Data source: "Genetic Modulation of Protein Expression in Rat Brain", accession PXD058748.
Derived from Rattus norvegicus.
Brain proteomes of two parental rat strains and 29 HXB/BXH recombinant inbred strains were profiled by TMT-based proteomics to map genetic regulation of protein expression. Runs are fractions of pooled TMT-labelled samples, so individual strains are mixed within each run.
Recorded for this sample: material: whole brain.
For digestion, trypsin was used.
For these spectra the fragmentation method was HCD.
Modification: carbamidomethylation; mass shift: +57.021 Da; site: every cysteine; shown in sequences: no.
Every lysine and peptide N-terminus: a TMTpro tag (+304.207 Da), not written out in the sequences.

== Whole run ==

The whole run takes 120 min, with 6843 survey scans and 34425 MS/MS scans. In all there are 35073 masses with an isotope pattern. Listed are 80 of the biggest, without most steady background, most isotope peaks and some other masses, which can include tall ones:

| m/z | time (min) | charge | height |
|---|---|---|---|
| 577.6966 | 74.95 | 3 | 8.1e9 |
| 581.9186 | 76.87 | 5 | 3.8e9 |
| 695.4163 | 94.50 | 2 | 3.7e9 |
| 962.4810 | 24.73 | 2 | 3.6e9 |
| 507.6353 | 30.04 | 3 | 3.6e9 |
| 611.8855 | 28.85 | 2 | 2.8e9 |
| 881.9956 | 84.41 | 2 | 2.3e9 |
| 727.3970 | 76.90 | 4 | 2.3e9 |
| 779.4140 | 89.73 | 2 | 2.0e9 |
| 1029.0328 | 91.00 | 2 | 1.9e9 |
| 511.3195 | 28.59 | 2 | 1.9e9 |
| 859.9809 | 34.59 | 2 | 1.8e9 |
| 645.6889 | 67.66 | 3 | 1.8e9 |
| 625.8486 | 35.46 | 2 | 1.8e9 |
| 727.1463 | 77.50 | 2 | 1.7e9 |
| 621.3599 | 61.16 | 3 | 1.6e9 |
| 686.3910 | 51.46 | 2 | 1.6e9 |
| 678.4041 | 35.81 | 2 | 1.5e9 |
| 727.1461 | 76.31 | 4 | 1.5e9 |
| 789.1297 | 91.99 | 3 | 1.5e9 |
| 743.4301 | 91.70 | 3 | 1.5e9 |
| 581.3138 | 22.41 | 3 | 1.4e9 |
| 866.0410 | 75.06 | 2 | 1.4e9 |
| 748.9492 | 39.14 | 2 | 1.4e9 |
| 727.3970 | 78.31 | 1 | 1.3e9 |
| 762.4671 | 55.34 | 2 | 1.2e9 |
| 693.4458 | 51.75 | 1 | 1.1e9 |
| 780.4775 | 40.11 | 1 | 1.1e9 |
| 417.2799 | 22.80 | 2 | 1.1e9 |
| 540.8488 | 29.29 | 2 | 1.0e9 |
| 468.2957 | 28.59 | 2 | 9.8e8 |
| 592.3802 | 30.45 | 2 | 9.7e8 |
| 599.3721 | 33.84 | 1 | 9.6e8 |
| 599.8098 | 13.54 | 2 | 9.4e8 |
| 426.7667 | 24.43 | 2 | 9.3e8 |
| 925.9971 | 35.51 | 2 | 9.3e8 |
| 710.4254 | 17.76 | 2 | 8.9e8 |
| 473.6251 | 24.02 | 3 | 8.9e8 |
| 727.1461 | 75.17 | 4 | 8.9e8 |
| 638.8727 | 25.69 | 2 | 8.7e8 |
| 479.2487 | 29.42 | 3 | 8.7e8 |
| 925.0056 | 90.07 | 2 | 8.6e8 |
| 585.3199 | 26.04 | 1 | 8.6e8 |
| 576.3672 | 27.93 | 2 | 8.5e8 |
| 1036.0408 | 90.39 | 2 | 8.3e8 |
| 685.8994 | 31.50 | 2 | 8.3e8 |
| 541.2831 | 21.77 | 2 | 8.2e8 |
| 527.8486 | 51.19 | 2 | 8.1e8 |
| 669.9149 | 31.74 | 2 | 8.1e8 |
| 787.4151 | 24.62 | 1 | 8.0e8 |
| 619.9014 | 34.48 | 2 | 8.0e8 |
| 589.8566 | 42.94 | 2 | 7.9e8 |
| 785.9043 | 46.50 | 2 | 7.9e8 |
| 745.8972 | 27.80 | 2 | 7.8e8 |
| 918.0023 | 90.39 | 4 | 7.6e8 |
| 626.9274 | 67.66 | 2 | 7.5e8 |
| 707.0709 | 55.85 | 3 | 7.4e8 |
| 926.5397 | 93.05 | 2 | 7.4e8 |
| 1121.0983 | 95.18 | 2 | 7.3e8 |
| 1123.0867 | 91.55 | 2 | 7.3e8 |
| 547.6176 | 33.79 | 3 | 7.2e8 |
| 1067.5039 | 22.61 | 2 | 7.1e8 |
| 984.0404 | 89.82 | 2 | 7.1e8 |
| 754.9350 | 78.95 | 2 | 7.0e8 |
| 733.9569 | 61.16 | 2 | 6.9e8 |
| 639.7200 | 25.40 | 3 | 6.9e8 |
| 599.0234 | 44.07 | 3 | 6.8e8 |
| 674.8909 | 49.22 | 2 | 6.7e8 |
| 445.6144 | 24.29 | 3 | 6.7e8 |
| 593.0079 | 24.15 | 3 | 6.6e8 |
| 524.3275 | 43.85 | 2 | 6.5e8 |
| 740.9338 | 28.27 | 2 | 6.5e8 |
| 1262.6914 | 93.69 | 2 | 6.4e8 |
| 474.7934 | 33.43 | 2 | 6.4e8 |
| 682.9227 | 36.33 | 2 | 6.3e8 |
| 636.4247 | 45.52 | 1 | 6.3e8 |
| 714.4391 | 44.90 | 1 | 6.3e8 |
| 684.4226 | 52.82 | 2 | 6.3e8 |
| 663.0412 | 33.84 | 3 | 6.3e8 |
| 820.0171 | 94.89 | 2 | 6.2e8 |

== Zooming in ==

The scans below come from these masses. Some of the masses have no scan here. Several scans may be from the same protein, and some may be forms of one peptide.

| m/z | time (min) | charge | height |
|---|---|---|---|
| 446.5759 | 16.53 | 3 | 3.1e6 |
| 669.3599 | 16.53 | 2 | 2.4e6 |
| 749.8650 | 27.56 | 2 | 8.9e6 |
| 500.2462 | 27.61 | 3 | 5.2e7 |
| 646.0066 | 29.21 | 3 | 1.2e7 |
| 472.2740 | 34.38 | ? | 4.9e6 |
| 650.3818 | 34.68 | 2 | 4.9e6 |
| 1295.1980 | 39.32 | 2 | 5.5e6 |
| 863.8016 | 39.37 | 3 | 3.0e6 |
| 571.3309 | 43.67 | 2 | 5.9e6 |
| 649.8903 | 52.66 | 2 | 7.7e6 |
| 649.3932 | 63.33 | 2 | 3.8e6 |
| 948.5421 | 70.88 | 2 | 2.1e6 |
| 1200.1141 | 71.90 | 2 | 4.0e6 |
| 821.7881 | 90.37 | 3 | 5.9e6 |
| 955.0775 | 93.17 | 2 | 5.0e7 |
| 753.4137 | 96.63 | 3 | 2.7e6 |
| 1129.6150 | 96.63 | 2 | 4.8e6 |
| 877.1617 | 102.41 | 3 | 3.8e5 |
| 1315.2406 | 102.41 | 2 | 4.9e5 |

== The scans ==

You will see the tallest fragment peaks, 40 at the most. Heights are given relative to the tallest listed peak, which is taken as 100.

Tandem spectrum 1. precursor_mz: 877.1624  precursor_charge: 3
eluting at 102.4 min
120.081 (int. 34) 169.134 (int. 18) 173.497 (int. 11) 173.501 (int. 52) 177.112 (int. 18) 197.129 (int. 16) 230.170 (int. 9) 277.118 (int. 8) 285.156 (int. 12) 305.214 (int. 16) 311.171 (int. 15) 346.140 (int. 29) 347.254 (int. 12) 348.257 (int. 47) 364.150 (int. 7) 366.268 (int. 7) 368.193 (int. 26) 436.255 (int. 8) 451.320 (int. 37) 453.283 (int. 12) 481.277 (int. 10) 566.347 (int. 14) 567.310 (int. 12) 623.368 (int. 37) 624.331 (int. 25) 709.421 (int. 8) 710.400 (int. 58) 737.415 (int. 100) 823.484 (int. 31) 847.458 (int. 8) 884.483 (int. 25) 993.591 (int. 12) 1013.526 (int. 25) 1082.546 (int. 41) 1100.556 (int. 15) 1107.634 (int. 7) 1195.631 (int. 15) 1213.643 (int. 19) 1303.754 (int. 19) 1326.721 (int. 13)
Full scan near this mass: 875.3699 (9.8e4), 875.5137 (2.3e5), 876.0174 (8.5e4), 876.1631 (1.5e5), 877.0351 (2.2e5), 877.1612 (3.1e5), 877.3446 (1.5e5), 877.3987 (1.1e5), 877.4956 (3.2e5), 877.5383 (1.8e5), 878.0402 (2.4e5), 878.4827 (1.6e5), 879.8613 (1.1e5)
What each peak is:
  451.32 y1 +K
  566.35 y2 +D
  623.37 y3 +G
  710.40 y4 +S
  823.48 y5 +L
  993.59 y7 +GL
  1107.63 y8 +N
  1303.75 y10 +PV
  567.31 b2 +FD
  624.33 b3 +G
  737.42 b4 +I
  884.48 b5 +F
  1013.53 b6 +E
  1100.56 b7 +S
  1213.64 b8 +L
  1326.72 b9 +L
  1082.55 b7-H2O
  1195.63 b8-H2O
  709.42 a4
  169.13 int. PV-CO
  197.13 int. PV
  277.12 int. FE
  285.16 int. NGL
  311.17 int. PVN
  346.14 int. FES-H2O
  364.15 int. FES
  368.19 int. PVNG
  481.28 int. PVNGL
  120.08 imm F
  305.21 cleaved tag
Possible peptides:
1. FDGIFESLLPVNGLLSGDK: 0.99

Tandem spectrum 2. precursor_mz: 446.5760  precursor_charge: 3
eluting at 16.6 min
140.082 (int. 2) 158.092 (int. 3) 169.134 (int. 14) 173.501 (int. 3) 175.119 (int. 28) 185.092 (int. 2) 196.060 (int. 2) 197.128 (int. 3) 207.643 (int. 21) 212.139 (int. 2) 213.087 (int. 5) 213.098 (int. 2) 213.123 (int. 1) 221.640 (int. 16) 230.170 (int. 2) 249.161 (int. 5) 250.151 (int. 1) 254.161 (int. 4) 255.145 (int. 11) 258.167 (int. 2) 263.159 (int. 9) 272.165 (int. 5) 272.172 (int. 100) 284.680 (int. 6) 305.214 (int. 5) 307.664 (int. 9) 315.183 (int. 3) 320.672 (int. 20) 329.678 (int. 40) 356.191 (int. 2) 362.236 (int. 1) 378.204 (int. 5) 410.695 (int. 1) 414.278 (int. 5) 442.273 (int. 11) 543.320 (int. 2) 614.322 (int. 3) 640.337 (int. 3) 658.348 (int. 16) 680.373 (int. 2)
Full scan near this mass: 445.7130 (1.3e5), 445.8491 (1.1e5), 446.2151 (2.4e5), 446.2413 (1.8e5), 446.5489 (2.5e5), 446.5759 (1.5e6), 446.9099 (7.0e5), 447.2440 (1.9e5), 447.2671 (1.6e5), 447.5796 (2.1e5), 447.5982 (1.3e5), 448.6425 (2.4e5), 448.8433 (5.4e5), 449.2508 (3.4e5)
What each peak is:
  175.12 y1 +R
  272.17 y2 +P
  680.37 y6
  442.27 b1 +H
  221.64 b1^2
  543.32 b2 +T
  272.17 b2^2
  658.35 b3 +D
  329.68 b3^2
  378.20 b4^2 +P
  158.09 y1-NH3
  254.16 y2-H2O
  255.15 y2-NH3
  263.16 b2-H2O^2
  640.34 b3-H2O
  320.67 b3-H2O^2
  414.28 a1
  169.13 int. PV-CO
  185.09 int. DP-CO
  197.13 int. PV
  213.09 int. DP
  305.21 cleaved tag
Possible peptides:
1. HTDPVPDPR: 0.99

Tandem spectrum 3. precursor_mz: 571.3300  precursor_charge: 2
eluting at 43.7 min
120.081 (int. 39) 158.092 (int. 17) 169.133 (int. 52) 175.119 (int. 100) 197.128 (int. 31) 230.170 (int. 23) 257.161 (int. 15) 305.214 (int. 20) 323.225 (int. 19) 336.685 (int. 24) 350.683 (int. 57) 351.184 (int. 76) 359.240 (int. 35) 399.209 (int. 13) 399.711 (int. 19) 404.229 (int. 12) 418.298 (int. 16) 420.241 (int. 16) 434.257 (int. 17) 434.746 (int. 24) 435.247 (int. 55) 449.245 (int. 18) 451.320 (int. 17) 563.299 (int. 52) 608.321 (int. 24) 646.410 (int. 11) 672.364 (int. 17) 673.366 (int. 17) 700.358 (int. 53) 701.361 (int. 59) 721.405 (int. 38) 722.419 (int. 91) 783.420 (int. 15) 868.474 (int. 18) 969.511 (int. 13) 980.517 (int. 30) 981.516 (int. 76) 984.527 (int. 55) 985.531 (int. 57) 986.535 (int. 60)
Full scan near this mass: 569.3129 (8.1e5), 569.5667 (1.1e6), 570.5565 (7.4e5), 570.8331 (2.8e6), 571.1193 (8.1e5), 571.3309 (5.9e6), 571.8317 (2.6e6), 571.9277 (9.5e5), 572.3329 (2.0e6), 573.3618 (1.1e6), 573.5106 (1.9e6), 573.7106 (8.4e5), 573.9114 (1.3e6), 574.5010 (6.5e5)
What each peak is:
  175.12 y1 +R
  722.42 y6
  420.24 b1 +D
  608.32 b3 +TS
  721.41 b4 +L
  868.47 b5 +F
  158.09 y1-NH3
  257.16 y2-NH3
  404.23 y3-NH3
  120.08 imm F
  305.21 cleaved tag
Possible peptides:
1. DTSLFVR: 0.95

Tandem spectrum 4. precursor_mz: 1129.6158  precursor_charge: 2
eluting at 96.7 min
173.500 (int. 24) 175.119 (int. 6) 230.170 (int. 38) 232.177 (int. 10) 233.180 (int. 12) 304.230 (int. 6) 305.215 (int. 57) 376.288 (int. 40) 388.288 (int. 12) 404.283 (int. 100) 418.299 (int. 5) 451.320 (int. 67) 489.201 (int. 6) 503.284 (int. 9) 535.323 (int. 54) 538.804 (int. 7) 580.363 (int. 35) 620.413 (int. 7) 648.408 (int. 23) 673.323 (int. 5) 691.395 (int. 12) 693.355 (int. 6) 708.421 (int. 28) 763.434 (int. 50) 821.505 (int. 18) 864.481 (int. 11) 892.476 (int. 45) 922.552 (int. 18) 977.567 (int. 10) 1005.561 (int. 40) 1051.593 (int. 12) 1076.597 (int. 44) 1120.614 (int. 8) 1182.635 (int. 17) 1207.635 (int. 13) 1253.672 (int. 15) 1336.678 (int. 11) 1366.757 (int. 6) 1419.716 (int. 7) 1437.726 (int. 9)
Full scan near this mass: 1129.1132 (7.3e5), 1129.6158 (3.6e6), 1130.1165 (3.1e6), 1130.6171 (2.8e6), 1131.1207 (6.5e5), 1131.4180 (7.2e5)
What each peak is:
  451.32 y1 +K
  580.36 y2 +E
  708.42 y3 +Q
  821.51 y4 +L
  922.55 y5 +T
  1051.59 y6 +E
  1182.64 y7 +M
  1253.67 y8 +A
  1366.76 y9 +L
  404.28 b1 +V
  535.32 b2 +M
  648.41 b3 +L
  763.43 b4 +D
  892.48 b5 +E
  1005.56 b6 +L
  1076.60 b7 +A
  1207.64 b8 +M
  1336.68 b9 +E
  1437.73 b10 +T
  691.40 y3-NH3
  1419.72 b10-H2O
  376.29 a1
  620.41 a3
  864.48 a5
  977.57 a6
  1120.61 parent-H2O^2
  489.20 int. MLDE
  305.22 cleaved tag
Possible peptides:
1. VMLDELAMETLQEK: 0.99

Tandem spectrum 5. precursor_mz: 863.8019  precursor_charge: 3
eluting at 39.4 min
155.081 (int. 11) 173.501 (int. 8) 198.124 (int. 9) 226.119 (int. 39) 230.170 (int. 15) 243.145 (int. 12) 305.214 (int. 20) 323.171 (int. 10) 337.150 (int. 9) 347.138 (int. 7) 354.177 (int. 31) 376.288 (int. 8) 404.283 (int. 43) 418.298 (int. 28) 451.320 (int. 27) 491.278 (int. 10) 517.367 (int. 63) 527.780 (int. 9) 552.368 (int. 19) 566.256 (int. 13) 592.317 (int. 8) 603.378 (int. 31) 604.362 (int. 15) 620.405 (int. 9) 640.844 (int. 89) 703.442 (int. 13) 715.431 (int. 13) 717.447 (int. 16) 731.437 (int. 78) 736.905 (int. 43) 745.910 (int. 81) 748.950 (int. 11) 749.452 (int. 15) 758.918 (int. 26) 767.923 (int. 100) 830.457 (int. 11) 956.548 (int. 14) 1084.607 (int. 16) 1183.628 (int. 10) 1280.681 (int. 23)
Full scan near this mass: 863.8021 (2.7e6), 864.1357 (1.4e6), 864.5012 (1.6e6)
What each peak is:
  451.32 y1 +K
  552.37 y2 +T
  715.43 y3 +Y
  830.46 y4 +D
  1183.63 y7 +PQQ
  592.32 y7^2
  1280.68 y8 +P
  640.84 y8^2
  418.30 b1 +I
  603.38 b3 +GQ
  731.44 b4 +Q
  956.55 b6 +PQ
  1084.61 b7 +Q
  703.44 a4
  226.12 int. PGA
  323.17 int. PPQ
  354.18 int. QQP
  566.26 int. PPQQD
  305.21 cleaved tag
Possible peptides:
1. IGQQPQQPGAPPQQDYTK: 0.99

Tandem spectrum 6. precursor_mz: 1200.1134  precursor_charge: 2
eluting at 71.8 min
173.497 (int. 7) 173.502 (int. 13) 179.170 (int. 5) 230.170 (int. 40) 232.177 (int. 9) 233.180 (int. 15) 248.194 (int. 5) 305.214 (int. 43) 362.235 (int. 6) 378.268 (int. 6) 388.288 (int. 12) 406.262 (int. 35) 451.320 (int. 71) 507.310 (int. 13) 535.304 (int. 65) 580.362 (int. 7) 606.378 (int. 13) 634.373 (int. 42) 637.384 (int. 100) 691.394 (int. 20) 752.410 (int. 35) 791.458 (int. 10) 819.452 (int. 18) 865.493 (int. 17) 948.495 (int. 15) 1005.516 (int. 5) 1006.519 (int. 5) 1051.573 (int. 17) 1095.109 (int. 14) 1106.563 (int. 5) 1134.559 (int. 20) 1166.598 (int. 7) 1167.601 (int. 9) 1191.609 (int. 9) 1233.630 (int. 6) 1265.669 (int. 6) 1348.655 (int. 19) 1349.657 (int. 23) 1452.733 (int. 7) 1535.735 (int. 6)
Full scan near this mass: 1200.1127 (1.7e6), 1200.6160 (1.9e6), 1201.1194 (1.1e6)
What each peak is:
  451.32 y1 +K
  580.36 y2 +E
  637.38 y3 +G
  752.41 y4 +D
  865.49 y5 +L
  1051.57 y6 +W
  1166.60 y7 +D
  1265.67 y8 +V
  406.26 b1 +T
  535.30 b2 +E
  634.37 b3 +V
  691.39 b4 +G
  819.45 b5 +Q
  948.50 b6 +E
  1005.52 b7 +G
  1134.56 b8 +E
  1233.63 b9 +V
  1348.66 b10 +D
  378.27 a1
  507.31 a2
  606.38 a3
  791.46 a5
  1106.56 a8
  1191.61 parent-NH3^2
  305.21 cleaved tag
  1006.52 b7+i
  1167.60 y7+i
  1349.66 b10+i
Possible peptides:
1. TEVGQEGEVDWLDGEK: 0.99

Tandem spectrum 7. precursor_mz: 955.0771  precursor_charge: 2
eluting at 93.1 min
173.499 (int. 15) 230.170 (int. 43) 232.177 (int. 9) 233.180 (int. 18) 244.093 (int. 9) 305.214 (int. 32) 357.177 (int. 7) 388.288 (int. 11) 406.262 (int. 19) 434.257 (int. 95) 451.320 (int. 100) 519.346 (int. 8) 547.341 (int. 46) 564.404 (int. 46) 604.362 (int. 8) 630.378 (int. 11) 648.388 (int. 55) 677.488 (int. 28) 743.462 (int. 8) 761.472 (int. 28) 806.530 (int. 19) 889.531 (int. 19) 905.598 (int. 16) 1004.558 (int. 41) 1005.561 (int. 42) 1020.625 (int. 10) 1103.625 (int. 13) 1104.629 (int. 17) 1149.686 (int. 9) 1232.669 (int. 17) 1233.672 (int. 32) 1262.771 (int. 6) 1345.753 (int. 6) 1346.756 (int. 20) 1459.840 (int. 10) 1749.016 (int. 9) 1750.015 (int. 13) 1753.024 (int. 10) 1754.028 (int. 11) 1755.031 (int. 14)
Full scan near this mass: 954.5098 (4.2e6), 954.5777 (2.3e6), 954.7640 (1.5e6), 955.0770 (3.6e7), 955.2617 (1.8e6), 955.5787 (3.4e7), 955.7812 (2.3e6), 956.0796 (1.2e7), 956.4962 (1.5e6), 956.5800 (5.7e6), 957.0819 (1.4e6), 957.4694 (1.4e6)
What each peak is:
  451.32 y1 +K
  564.40 y2 +L
  677.49 y3 +L
  806.53 y4 +E
  905.60 y5 +V
  1020.63 y6 +D
  434.26 b1 +E
  547.34 b2 +L
  648.39 b3 +T
  761.47 b4 +L
  889.53 b5 +Q
  1004.56 b6 +D
  1103.63 b7 +V
  1232.67 b8 +E
  1345.75 b9 +L
  630.38 b3-H2O
  743.46 b4-H2O
  406.26 a1
  519.35 a2
  244.09 int. QD
  357.18 int. LQD
  305.21 cleaved tag
  1005.56 b6+i
  1104.63 b7+i
Possible peptides:
1. ELTLQDVELLK: 0.99

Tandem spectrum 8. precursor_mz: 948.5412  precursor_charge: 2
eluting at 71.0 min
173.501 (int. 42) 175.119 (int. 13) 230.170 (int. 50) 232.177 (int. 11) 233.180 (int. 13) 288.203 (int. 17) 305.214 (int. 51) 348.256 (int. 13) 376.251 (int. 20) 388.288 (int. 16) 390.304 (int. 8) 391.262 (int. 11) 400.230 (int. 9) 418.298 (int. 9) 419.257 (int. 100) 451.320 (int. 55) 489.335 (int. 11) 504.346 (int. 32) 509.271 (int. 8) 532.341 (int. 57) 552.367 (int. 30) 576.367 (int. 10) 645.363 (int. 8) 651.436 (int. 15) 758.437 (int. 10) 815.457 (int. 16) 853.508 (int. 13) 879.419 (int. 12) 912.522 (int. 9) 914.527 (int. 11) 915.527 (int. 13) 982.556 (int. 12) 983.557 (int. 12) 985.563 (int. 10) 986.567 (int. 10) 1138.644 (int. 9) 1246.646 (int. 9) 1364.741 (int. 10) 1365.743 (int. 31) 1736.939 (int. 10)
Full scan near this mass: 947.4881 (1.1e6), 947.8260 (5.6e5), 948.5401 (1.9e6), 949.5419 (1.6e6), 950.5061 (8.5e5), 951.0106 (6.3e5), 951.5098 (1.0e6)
What each peak is:
  451.32 y1 +K
  552.37 y2 +T
  651.44 y3 +V
  982.56 y6 +AME
  1138.64 y8 +GV
  1364.74 y10 +PE
  419.26 b1 +N
  532.34 b2 +L
  758.44 b4 +PE
  815.46 b5 +G
  914.53 b6 +V
  985.56 b7 +A
  391.26 a1
  504.35 a2
  305.21 cleaved tag
  983.56 y6+i
  986.57 b7+i
Possible peptides:
1. NLPEGVAMEVTK: 0.99

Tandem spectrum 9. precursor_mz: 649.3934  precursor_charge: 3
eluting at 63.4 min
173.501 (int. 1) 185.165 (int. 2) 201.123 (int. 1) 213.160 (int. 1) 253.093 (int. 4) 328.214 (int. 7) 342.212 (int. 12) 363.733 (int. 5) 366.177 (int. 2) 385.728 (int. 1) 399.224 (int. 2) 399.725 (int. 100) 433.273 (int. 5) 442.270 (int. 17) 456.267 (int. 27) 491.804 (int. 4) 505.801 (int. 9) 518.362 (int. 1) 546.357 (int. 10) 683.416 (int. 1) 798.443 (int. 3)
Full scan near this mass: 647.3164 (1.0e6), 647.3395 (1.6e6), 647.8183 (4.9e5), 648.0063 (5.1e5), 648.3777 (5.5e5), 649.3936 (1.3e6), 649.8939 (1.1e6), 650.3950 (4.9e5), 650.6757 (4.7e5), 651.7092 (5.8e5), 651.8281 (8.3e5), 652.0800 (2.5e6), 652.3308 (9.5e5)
What each peak is:
  433.27 b1 +Q
  546.36 b2 +I
  683.42 b3 +H
  342.21 b3^2
  385.73 b4^2 +S
  442.27 b5^2 +L
  518.36 a2
Possible peptides:
1. QIHSLLNRTQK: 0.40
2. another sequence or form: 0.60

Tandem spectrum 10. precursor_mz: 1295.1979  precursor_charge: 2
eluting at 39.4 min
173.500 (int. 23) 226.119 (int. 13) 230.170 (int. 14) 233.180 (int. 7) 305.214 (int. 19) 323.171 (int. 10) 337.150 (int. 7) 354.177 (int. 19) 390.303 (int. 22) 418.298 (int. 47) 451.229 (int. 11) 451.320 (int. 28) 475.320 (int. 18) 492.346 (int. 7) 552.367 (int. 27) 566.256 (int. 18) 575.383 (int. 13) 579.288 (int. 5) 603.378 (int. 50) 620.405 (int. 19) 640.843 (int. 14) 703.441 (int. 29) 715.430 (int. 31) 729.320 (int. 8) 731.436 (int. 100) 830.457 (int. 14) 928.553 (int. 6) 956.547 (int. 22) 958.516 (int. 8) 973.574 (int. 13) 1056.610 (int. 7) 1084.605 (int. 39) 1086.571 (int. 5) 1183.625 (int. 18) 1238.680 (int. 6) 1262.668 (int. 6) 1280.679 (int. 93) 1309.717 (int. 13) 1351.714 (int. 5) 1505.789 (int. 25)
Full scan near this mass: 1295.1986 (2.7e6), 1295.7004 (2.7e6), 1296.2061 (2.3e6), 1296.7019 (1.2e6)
The same neutral mass as scan 5, at another charge and at about the same time. Recurring here: that scan's b6, b7, y1, y2, y3, y4, y7 and y8.
What each peak is:
  451.32 y1 +K
  552.37 y2 +T
  715.43 y3 +Y
  830.46 y4 +D
  958.52 y5 +Q
  1086.57 y6 +Q
  1183.63 y7 +P
  1280.68 y8 +P
  1351.71 y9 +A
  1505.79 y11 +PG
  418.30 b1 +I
  475.32 b2 +G
  603.38 b3 +Q
  731.44 b4 +Q
  956.55 b6 +PQ
  1084.61 b7 +Q
  1238.68 b9 +PG
  1309.72 b10 +A
  1262.67 y8-H2O
  390.30 a1
  575.38 a3
  703.44 a4
  928.55 a6
  1056.61 a7
  226.12 int. QP
  323.17 int. PPQ
  354.18 int. QQP
  451.23 int. PQQP
  566.26 int. PPQQD
  579.29 int. PQQPGA
  729.32 int. PPQQDY
  305.21 cleaved tag
Possible peptides:
1. IGQQPQQPGAPPQQDYTK: 0.99

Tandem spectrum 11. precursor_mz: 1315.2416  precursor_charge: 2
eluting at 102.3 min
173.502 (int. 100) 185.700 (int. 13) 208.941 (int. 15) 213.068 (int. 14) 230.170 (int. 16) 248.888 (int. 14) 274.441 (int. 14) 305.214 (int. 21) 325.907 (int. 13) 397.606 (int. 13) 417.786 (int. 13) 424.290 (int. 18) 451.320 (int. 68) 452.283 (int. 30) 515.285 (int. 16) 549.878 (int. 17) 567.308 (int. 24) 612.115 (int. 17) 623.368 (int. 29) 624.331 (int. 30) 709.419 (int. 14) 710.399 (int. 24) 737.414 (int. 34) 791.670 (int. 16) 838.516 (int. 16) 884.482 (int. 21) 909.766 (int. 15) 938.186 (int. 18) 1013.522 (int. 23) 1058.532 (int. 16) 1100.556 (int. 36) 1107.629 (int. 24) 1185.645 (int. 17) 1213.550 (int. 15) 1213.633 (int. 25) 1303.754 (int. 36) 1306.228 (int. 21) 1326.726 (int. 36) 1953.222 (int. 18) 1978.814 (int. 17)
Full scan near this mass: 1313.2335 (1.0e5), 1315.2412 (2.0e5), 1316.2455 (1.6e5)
Same neutral mass as scan 1, at another charge and at about the same time. Recurring here: scan 1's b7, b8, b9, y1, y3, y4, y8 and y10.
What each peak is:
  451.32 y1 +K
  623.37 y3 +GD
  710.40 y4 +S
  1107.63 y8
  1303.75 y10 +PV
  452.28 b1 +F
  567.31 b2 +D
  624.33 b3 +G
  737.41 b4 +I
  884.48 b5 +F
  1013.52 b6 +E
  1100.56 b7 +S
  1213.63 b8 +L
  1326.73 b9 +L
  424.29 a1
  709.42 a4
  1185.65 a8
  1306.23 parent-H2O^2
  305.21 cleaved tag
Possible peptides:
1. FDGIFESLLPVNGLLSGDK: 0.99

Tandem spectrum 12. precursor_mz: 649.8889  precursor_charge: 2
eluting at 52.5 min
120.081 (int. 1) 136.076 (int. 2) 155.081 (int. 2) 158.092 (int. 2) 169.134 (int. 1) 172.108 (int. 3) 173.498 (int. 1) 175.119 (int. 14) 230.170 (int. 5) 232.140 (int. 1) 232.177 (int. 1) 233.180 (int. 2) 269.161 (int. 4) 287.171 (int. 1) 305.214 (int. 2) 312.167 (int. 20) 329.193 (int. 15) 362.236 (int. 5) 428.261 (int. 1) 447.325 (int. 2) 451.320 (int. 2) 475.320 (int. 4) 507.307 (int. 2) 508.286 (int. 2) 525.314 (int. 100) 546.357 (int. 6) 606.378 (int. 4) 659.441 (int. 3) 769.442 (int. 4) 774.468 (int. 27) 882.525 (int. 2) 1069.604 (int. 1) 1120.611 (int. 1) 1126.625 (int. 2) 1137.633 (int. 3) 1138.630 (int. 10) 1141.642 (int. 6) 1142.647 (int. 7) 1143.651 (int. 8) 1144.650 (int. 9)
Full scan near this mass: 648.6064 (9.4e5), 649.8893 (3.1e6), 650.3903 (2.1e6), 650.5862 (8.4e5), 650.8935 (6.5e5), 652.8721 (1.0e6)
What each peak is:
  175.12 y1 +R
  507.31 b2 +TT
  606.38 b3 +V
  769.44 b4 +Y
  882.53 b5 +I
  158.09 y1-NH3
  136.08 imm Y
  305.21 cleaved tag
Possible peptides:
1. TTVYILER: 0.85
2. RGAPSPVPGR via the M+1 peak: 0.10

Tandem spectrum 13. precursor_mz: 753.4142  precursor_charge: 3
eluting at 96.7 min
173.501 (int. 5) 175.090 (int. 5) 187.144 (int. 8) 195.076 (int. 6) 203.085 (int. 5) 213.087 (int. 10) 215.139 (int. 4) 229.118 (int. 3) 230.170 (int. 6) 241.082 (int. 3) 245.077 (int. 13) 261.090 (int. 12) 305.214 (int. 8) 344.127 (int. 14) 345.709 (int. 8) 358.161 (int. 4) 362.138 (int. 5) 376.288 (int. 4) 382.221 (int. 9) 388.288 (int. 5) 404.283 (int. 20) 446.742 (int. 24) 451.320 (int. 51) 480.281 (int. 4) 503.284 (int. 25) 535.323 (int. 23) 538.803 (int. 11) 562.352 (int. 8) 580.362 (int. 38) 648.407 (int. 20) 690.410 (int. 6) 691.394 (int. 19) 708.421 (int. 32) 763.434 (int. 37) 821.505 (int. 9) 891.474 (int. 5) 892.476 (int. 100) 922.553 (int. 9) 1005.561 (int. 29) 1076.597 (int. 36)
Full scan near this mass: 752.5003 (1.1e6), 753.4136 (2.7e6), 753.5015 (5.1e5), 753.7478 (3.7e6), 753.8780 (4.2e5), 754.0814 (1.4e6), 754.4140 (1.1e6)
Same neutral mass as scan 4, in a different charge state and at about the same time. Recurring here: scan 4's b5, b6, b7, y1, y2, y3, y4 and y5.
What each peak is:
  451.32 y1 +K
  580.36 y2 +E
  708.42 y3 +Q
  821.51 y4 +L
  922.55 y5 +T
  404.28 b1 +V
  535.32 b2 +M
  648.41 b3 +L
  763.43 b4 +D
  892.48 b5 +E
  1005.56 b6 +L
  1076.60 b7 +A
  562.35 y2-H2O
  690.41 y3-H2O
  691.39 y3-NH3
  345.71 y3-H2O^2
  376.29 a1
  175.09 int. AM-CO
  187.14 int. TL-CO
  203.09 int. AM
  215.14 int. TL
  229.12 int. LD
  245.08 int. DE
  261.09 int. ME
  344.13 int. MET-H2O
  358.16 int. LDE
  362.14 int. MET
  305.21 cleaved tag
Possible peptides:
1. VMLDELAMETLQEK: 0.99

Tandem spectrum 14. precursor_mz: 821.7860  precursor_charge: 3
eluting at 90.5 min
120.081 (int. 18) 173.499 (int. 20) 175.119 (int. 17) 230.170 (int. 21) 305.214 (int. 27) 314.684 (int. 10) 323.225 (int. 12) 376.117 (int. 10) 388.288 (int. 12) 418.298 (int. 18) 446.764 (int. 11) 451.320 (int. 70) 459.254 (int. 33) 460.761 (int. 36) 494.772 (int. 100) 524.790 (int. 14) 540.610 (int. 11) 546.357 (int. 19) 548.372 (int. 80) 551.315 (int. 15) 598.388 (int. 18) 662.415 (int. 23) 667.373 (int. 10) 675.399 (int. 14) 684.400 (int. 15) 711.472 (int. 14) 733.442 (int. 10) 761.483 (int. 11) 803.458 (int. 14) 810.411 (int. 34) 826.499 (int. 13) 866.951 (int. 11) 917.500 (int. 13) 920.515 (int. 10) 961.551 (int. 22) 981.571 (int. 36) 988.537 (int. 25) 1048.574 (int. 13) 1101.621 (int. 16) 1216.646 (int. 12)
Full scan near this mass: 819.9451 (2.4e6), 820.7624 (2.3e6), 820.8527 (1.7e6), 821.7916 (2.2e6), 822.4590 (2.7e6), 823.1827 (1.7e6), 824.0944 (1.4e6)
What each peak is:
  175.12 y1 +R
  981.57 y9
  733.44 b4
  961.55 b6 +LD
  1101.62 y10-NH3
  551.32 y10-NH3^2
  305.21 cleaved tag
Possible peptides:
1. VDLTLDPDTAHPALLLSPDR: 0.60
2. another sequence or form: 0.40

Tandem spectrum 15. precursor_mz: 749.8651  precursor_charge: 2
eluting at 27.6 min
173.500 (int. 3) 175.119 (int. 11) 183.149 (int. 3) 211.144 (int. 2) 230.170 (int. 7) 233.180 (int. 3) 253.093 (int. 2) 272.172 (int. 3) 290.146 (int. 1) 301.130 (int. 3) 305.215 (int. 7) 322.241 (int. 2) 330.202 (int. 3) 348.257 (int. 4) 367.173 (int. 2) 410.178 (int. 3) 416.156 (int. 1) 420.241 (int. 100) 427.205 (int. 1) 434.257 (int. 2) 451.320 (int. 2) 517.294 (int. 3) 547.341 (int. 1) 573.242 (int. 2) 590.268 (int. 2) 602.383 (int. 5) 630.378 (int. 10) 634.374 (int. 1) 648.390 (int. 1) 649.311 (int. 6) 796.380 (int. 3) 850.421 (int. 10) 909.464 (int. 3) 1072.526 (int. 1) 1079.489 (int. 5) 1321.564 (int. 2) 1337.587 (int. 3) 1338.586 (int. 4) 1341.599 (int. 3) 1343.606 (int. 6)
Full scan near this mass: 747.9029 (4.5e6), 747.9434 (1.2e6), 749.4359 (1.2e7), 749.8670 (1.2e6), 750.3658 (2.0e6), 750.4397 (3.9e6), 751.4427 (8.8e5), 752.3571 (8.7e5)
What each peak is:
  175.12 y1 +R
  290.15 y2 +D
  427.21 y3 +H
  590.27 y4 +Y
  850.42 y6 +FI
  1079.49 y8 +ND
  420.24 b1 +D
  649.31 b3 +ND
  796.38 b4 +F
  909.46 b5 +I
  1072.53 b6 +Y
  410.18 y3-NH3
  573.24 y4-NH3
  253.09 int. HD
  301.13 int. YH
  416.16 int. YHD
  305.22 cleaved tag
Possible peptides:
1. DNDFIYHDR: 0.99

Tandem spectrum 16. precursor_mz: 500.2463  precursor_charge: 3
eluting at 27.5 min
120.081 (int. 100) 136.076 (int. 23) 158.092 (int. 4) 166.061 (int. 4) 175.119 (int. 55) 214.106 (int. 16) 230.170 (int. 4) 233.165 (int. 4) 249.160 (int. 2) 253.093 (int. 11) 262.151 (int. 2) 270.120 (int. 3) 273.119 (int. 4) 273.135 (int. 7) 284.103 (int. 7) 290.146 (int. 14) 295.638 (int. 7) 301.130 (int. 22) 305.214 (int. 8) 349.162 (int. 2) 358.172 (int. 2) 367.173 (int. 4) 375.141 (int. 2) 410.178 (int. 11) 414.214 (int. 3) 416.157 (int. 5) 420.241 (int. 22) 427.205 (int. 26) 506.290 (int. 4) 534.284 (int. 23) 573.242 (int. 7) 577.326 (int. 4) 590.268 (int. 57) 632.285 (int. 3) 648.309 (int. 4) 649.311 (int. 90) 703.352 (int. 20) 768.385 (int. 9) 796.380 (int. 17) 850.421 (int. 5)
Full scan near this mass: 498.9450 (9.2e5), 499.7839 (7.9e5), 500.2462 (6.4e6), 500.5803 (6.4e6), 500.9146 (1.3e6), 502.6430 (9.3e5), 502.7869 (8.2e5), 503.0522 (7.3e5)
Same neutral mass as scan 15, at another charge and at about the same time. The peaks in common include scan 15's b1, b3, b4, y1, y2, y3, y4 and y6.
What each peak is:
  175.12 y1 +R
  290.15 y2 +D
  427.21 y3 +H
  214.11 y3^2
  590.27 y4 +Y
  295.64 y4^2
  703.35 y5 +I
  850.42 y6 +F
  420.24 b1 +D
  534.28 b2 +N
  649.31 b3 +D
  796.38 b4 +F
  158.09 y1-NH3
  273.12 y2-NH3
  410.18 y3-NH3
  573.24 y4-NH3
  632.29 b3-NH3
  506.29 a2
  768.39 a4
  253.09 int. HD
  273.14 int. YH-CO
  301.13 int. YH
  414.21 int. IYH
  416.16 int. YHD
  120.08 imm F
  136.08 imm Y
  305.21 cleaved tag
Possible peptides:
1. DNDFIYHDR: 0.99

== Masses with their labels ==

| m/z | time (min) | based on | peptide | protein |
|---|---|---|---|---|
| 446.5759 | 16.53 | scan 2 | HTDPVPDPR | Atp2a2 (or a close relative) |
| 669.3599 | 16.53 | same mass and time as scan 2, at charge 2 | HTDPVPDPR | Atp2a2 (or a close relative) |
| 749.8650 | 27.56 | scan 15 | DNDFIYHDR | Pdcd6ip |
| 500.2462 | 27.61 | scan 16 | DNDFIYHDR | Pdcd6ip |
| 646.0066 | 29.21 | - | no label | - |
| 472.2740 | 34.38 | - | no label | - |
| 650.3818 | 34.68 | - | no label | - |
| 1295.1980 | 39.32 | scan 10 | IGQQPQQPGAPPQQDYTK | Khsrp |
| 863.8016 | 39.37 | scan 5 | IGQQPQQPGAPPQQDYTK | Khsrp |
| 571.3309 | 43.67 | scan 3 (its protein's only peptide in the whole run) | DTSLFVR | Samd9l (rests on one peptide) |
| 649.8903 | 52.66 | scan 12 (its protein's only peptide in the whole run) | TTVYILER | Cystm1 (rests on one peptide) |
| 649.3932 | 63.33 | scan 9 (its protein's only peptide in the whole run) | QIHSLLNRTQK (only a guess) | Klrc2, if the peptide is right (rests on one peptide) |
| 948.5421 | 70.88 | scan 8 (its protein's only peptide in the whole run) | NLPEGVAMEVTK | Mrps10 (rests on one peptide) |
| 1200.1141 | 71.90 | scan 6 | TEVGQEGEVDWLDGEK | Akap12 |
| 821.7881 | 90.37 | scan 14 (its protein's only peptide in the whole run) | VDLTLDPDTAHPALLLSPDR (uncertain) | Trim41, if the peptide is right (rests on one peptide) |
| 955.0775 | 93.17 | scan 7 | ELTLQDVELLK | Trim32 |
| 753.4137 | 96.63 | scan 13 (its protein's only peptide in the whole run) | VMLDELAMETLQEK | Gripap1 (rests on one peptide) |
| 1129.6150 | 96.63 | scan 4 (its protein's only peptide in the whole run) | VMLDELAMETLQEK | Gripap1 (rests on one peptide) |
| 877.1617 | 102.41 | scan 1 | FDGIFESLLPVNGLLSGDK | Eps15l1 |
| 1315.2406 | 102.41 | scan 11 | FDGIFESLLPVNGLLSGDK | Eps15l1 |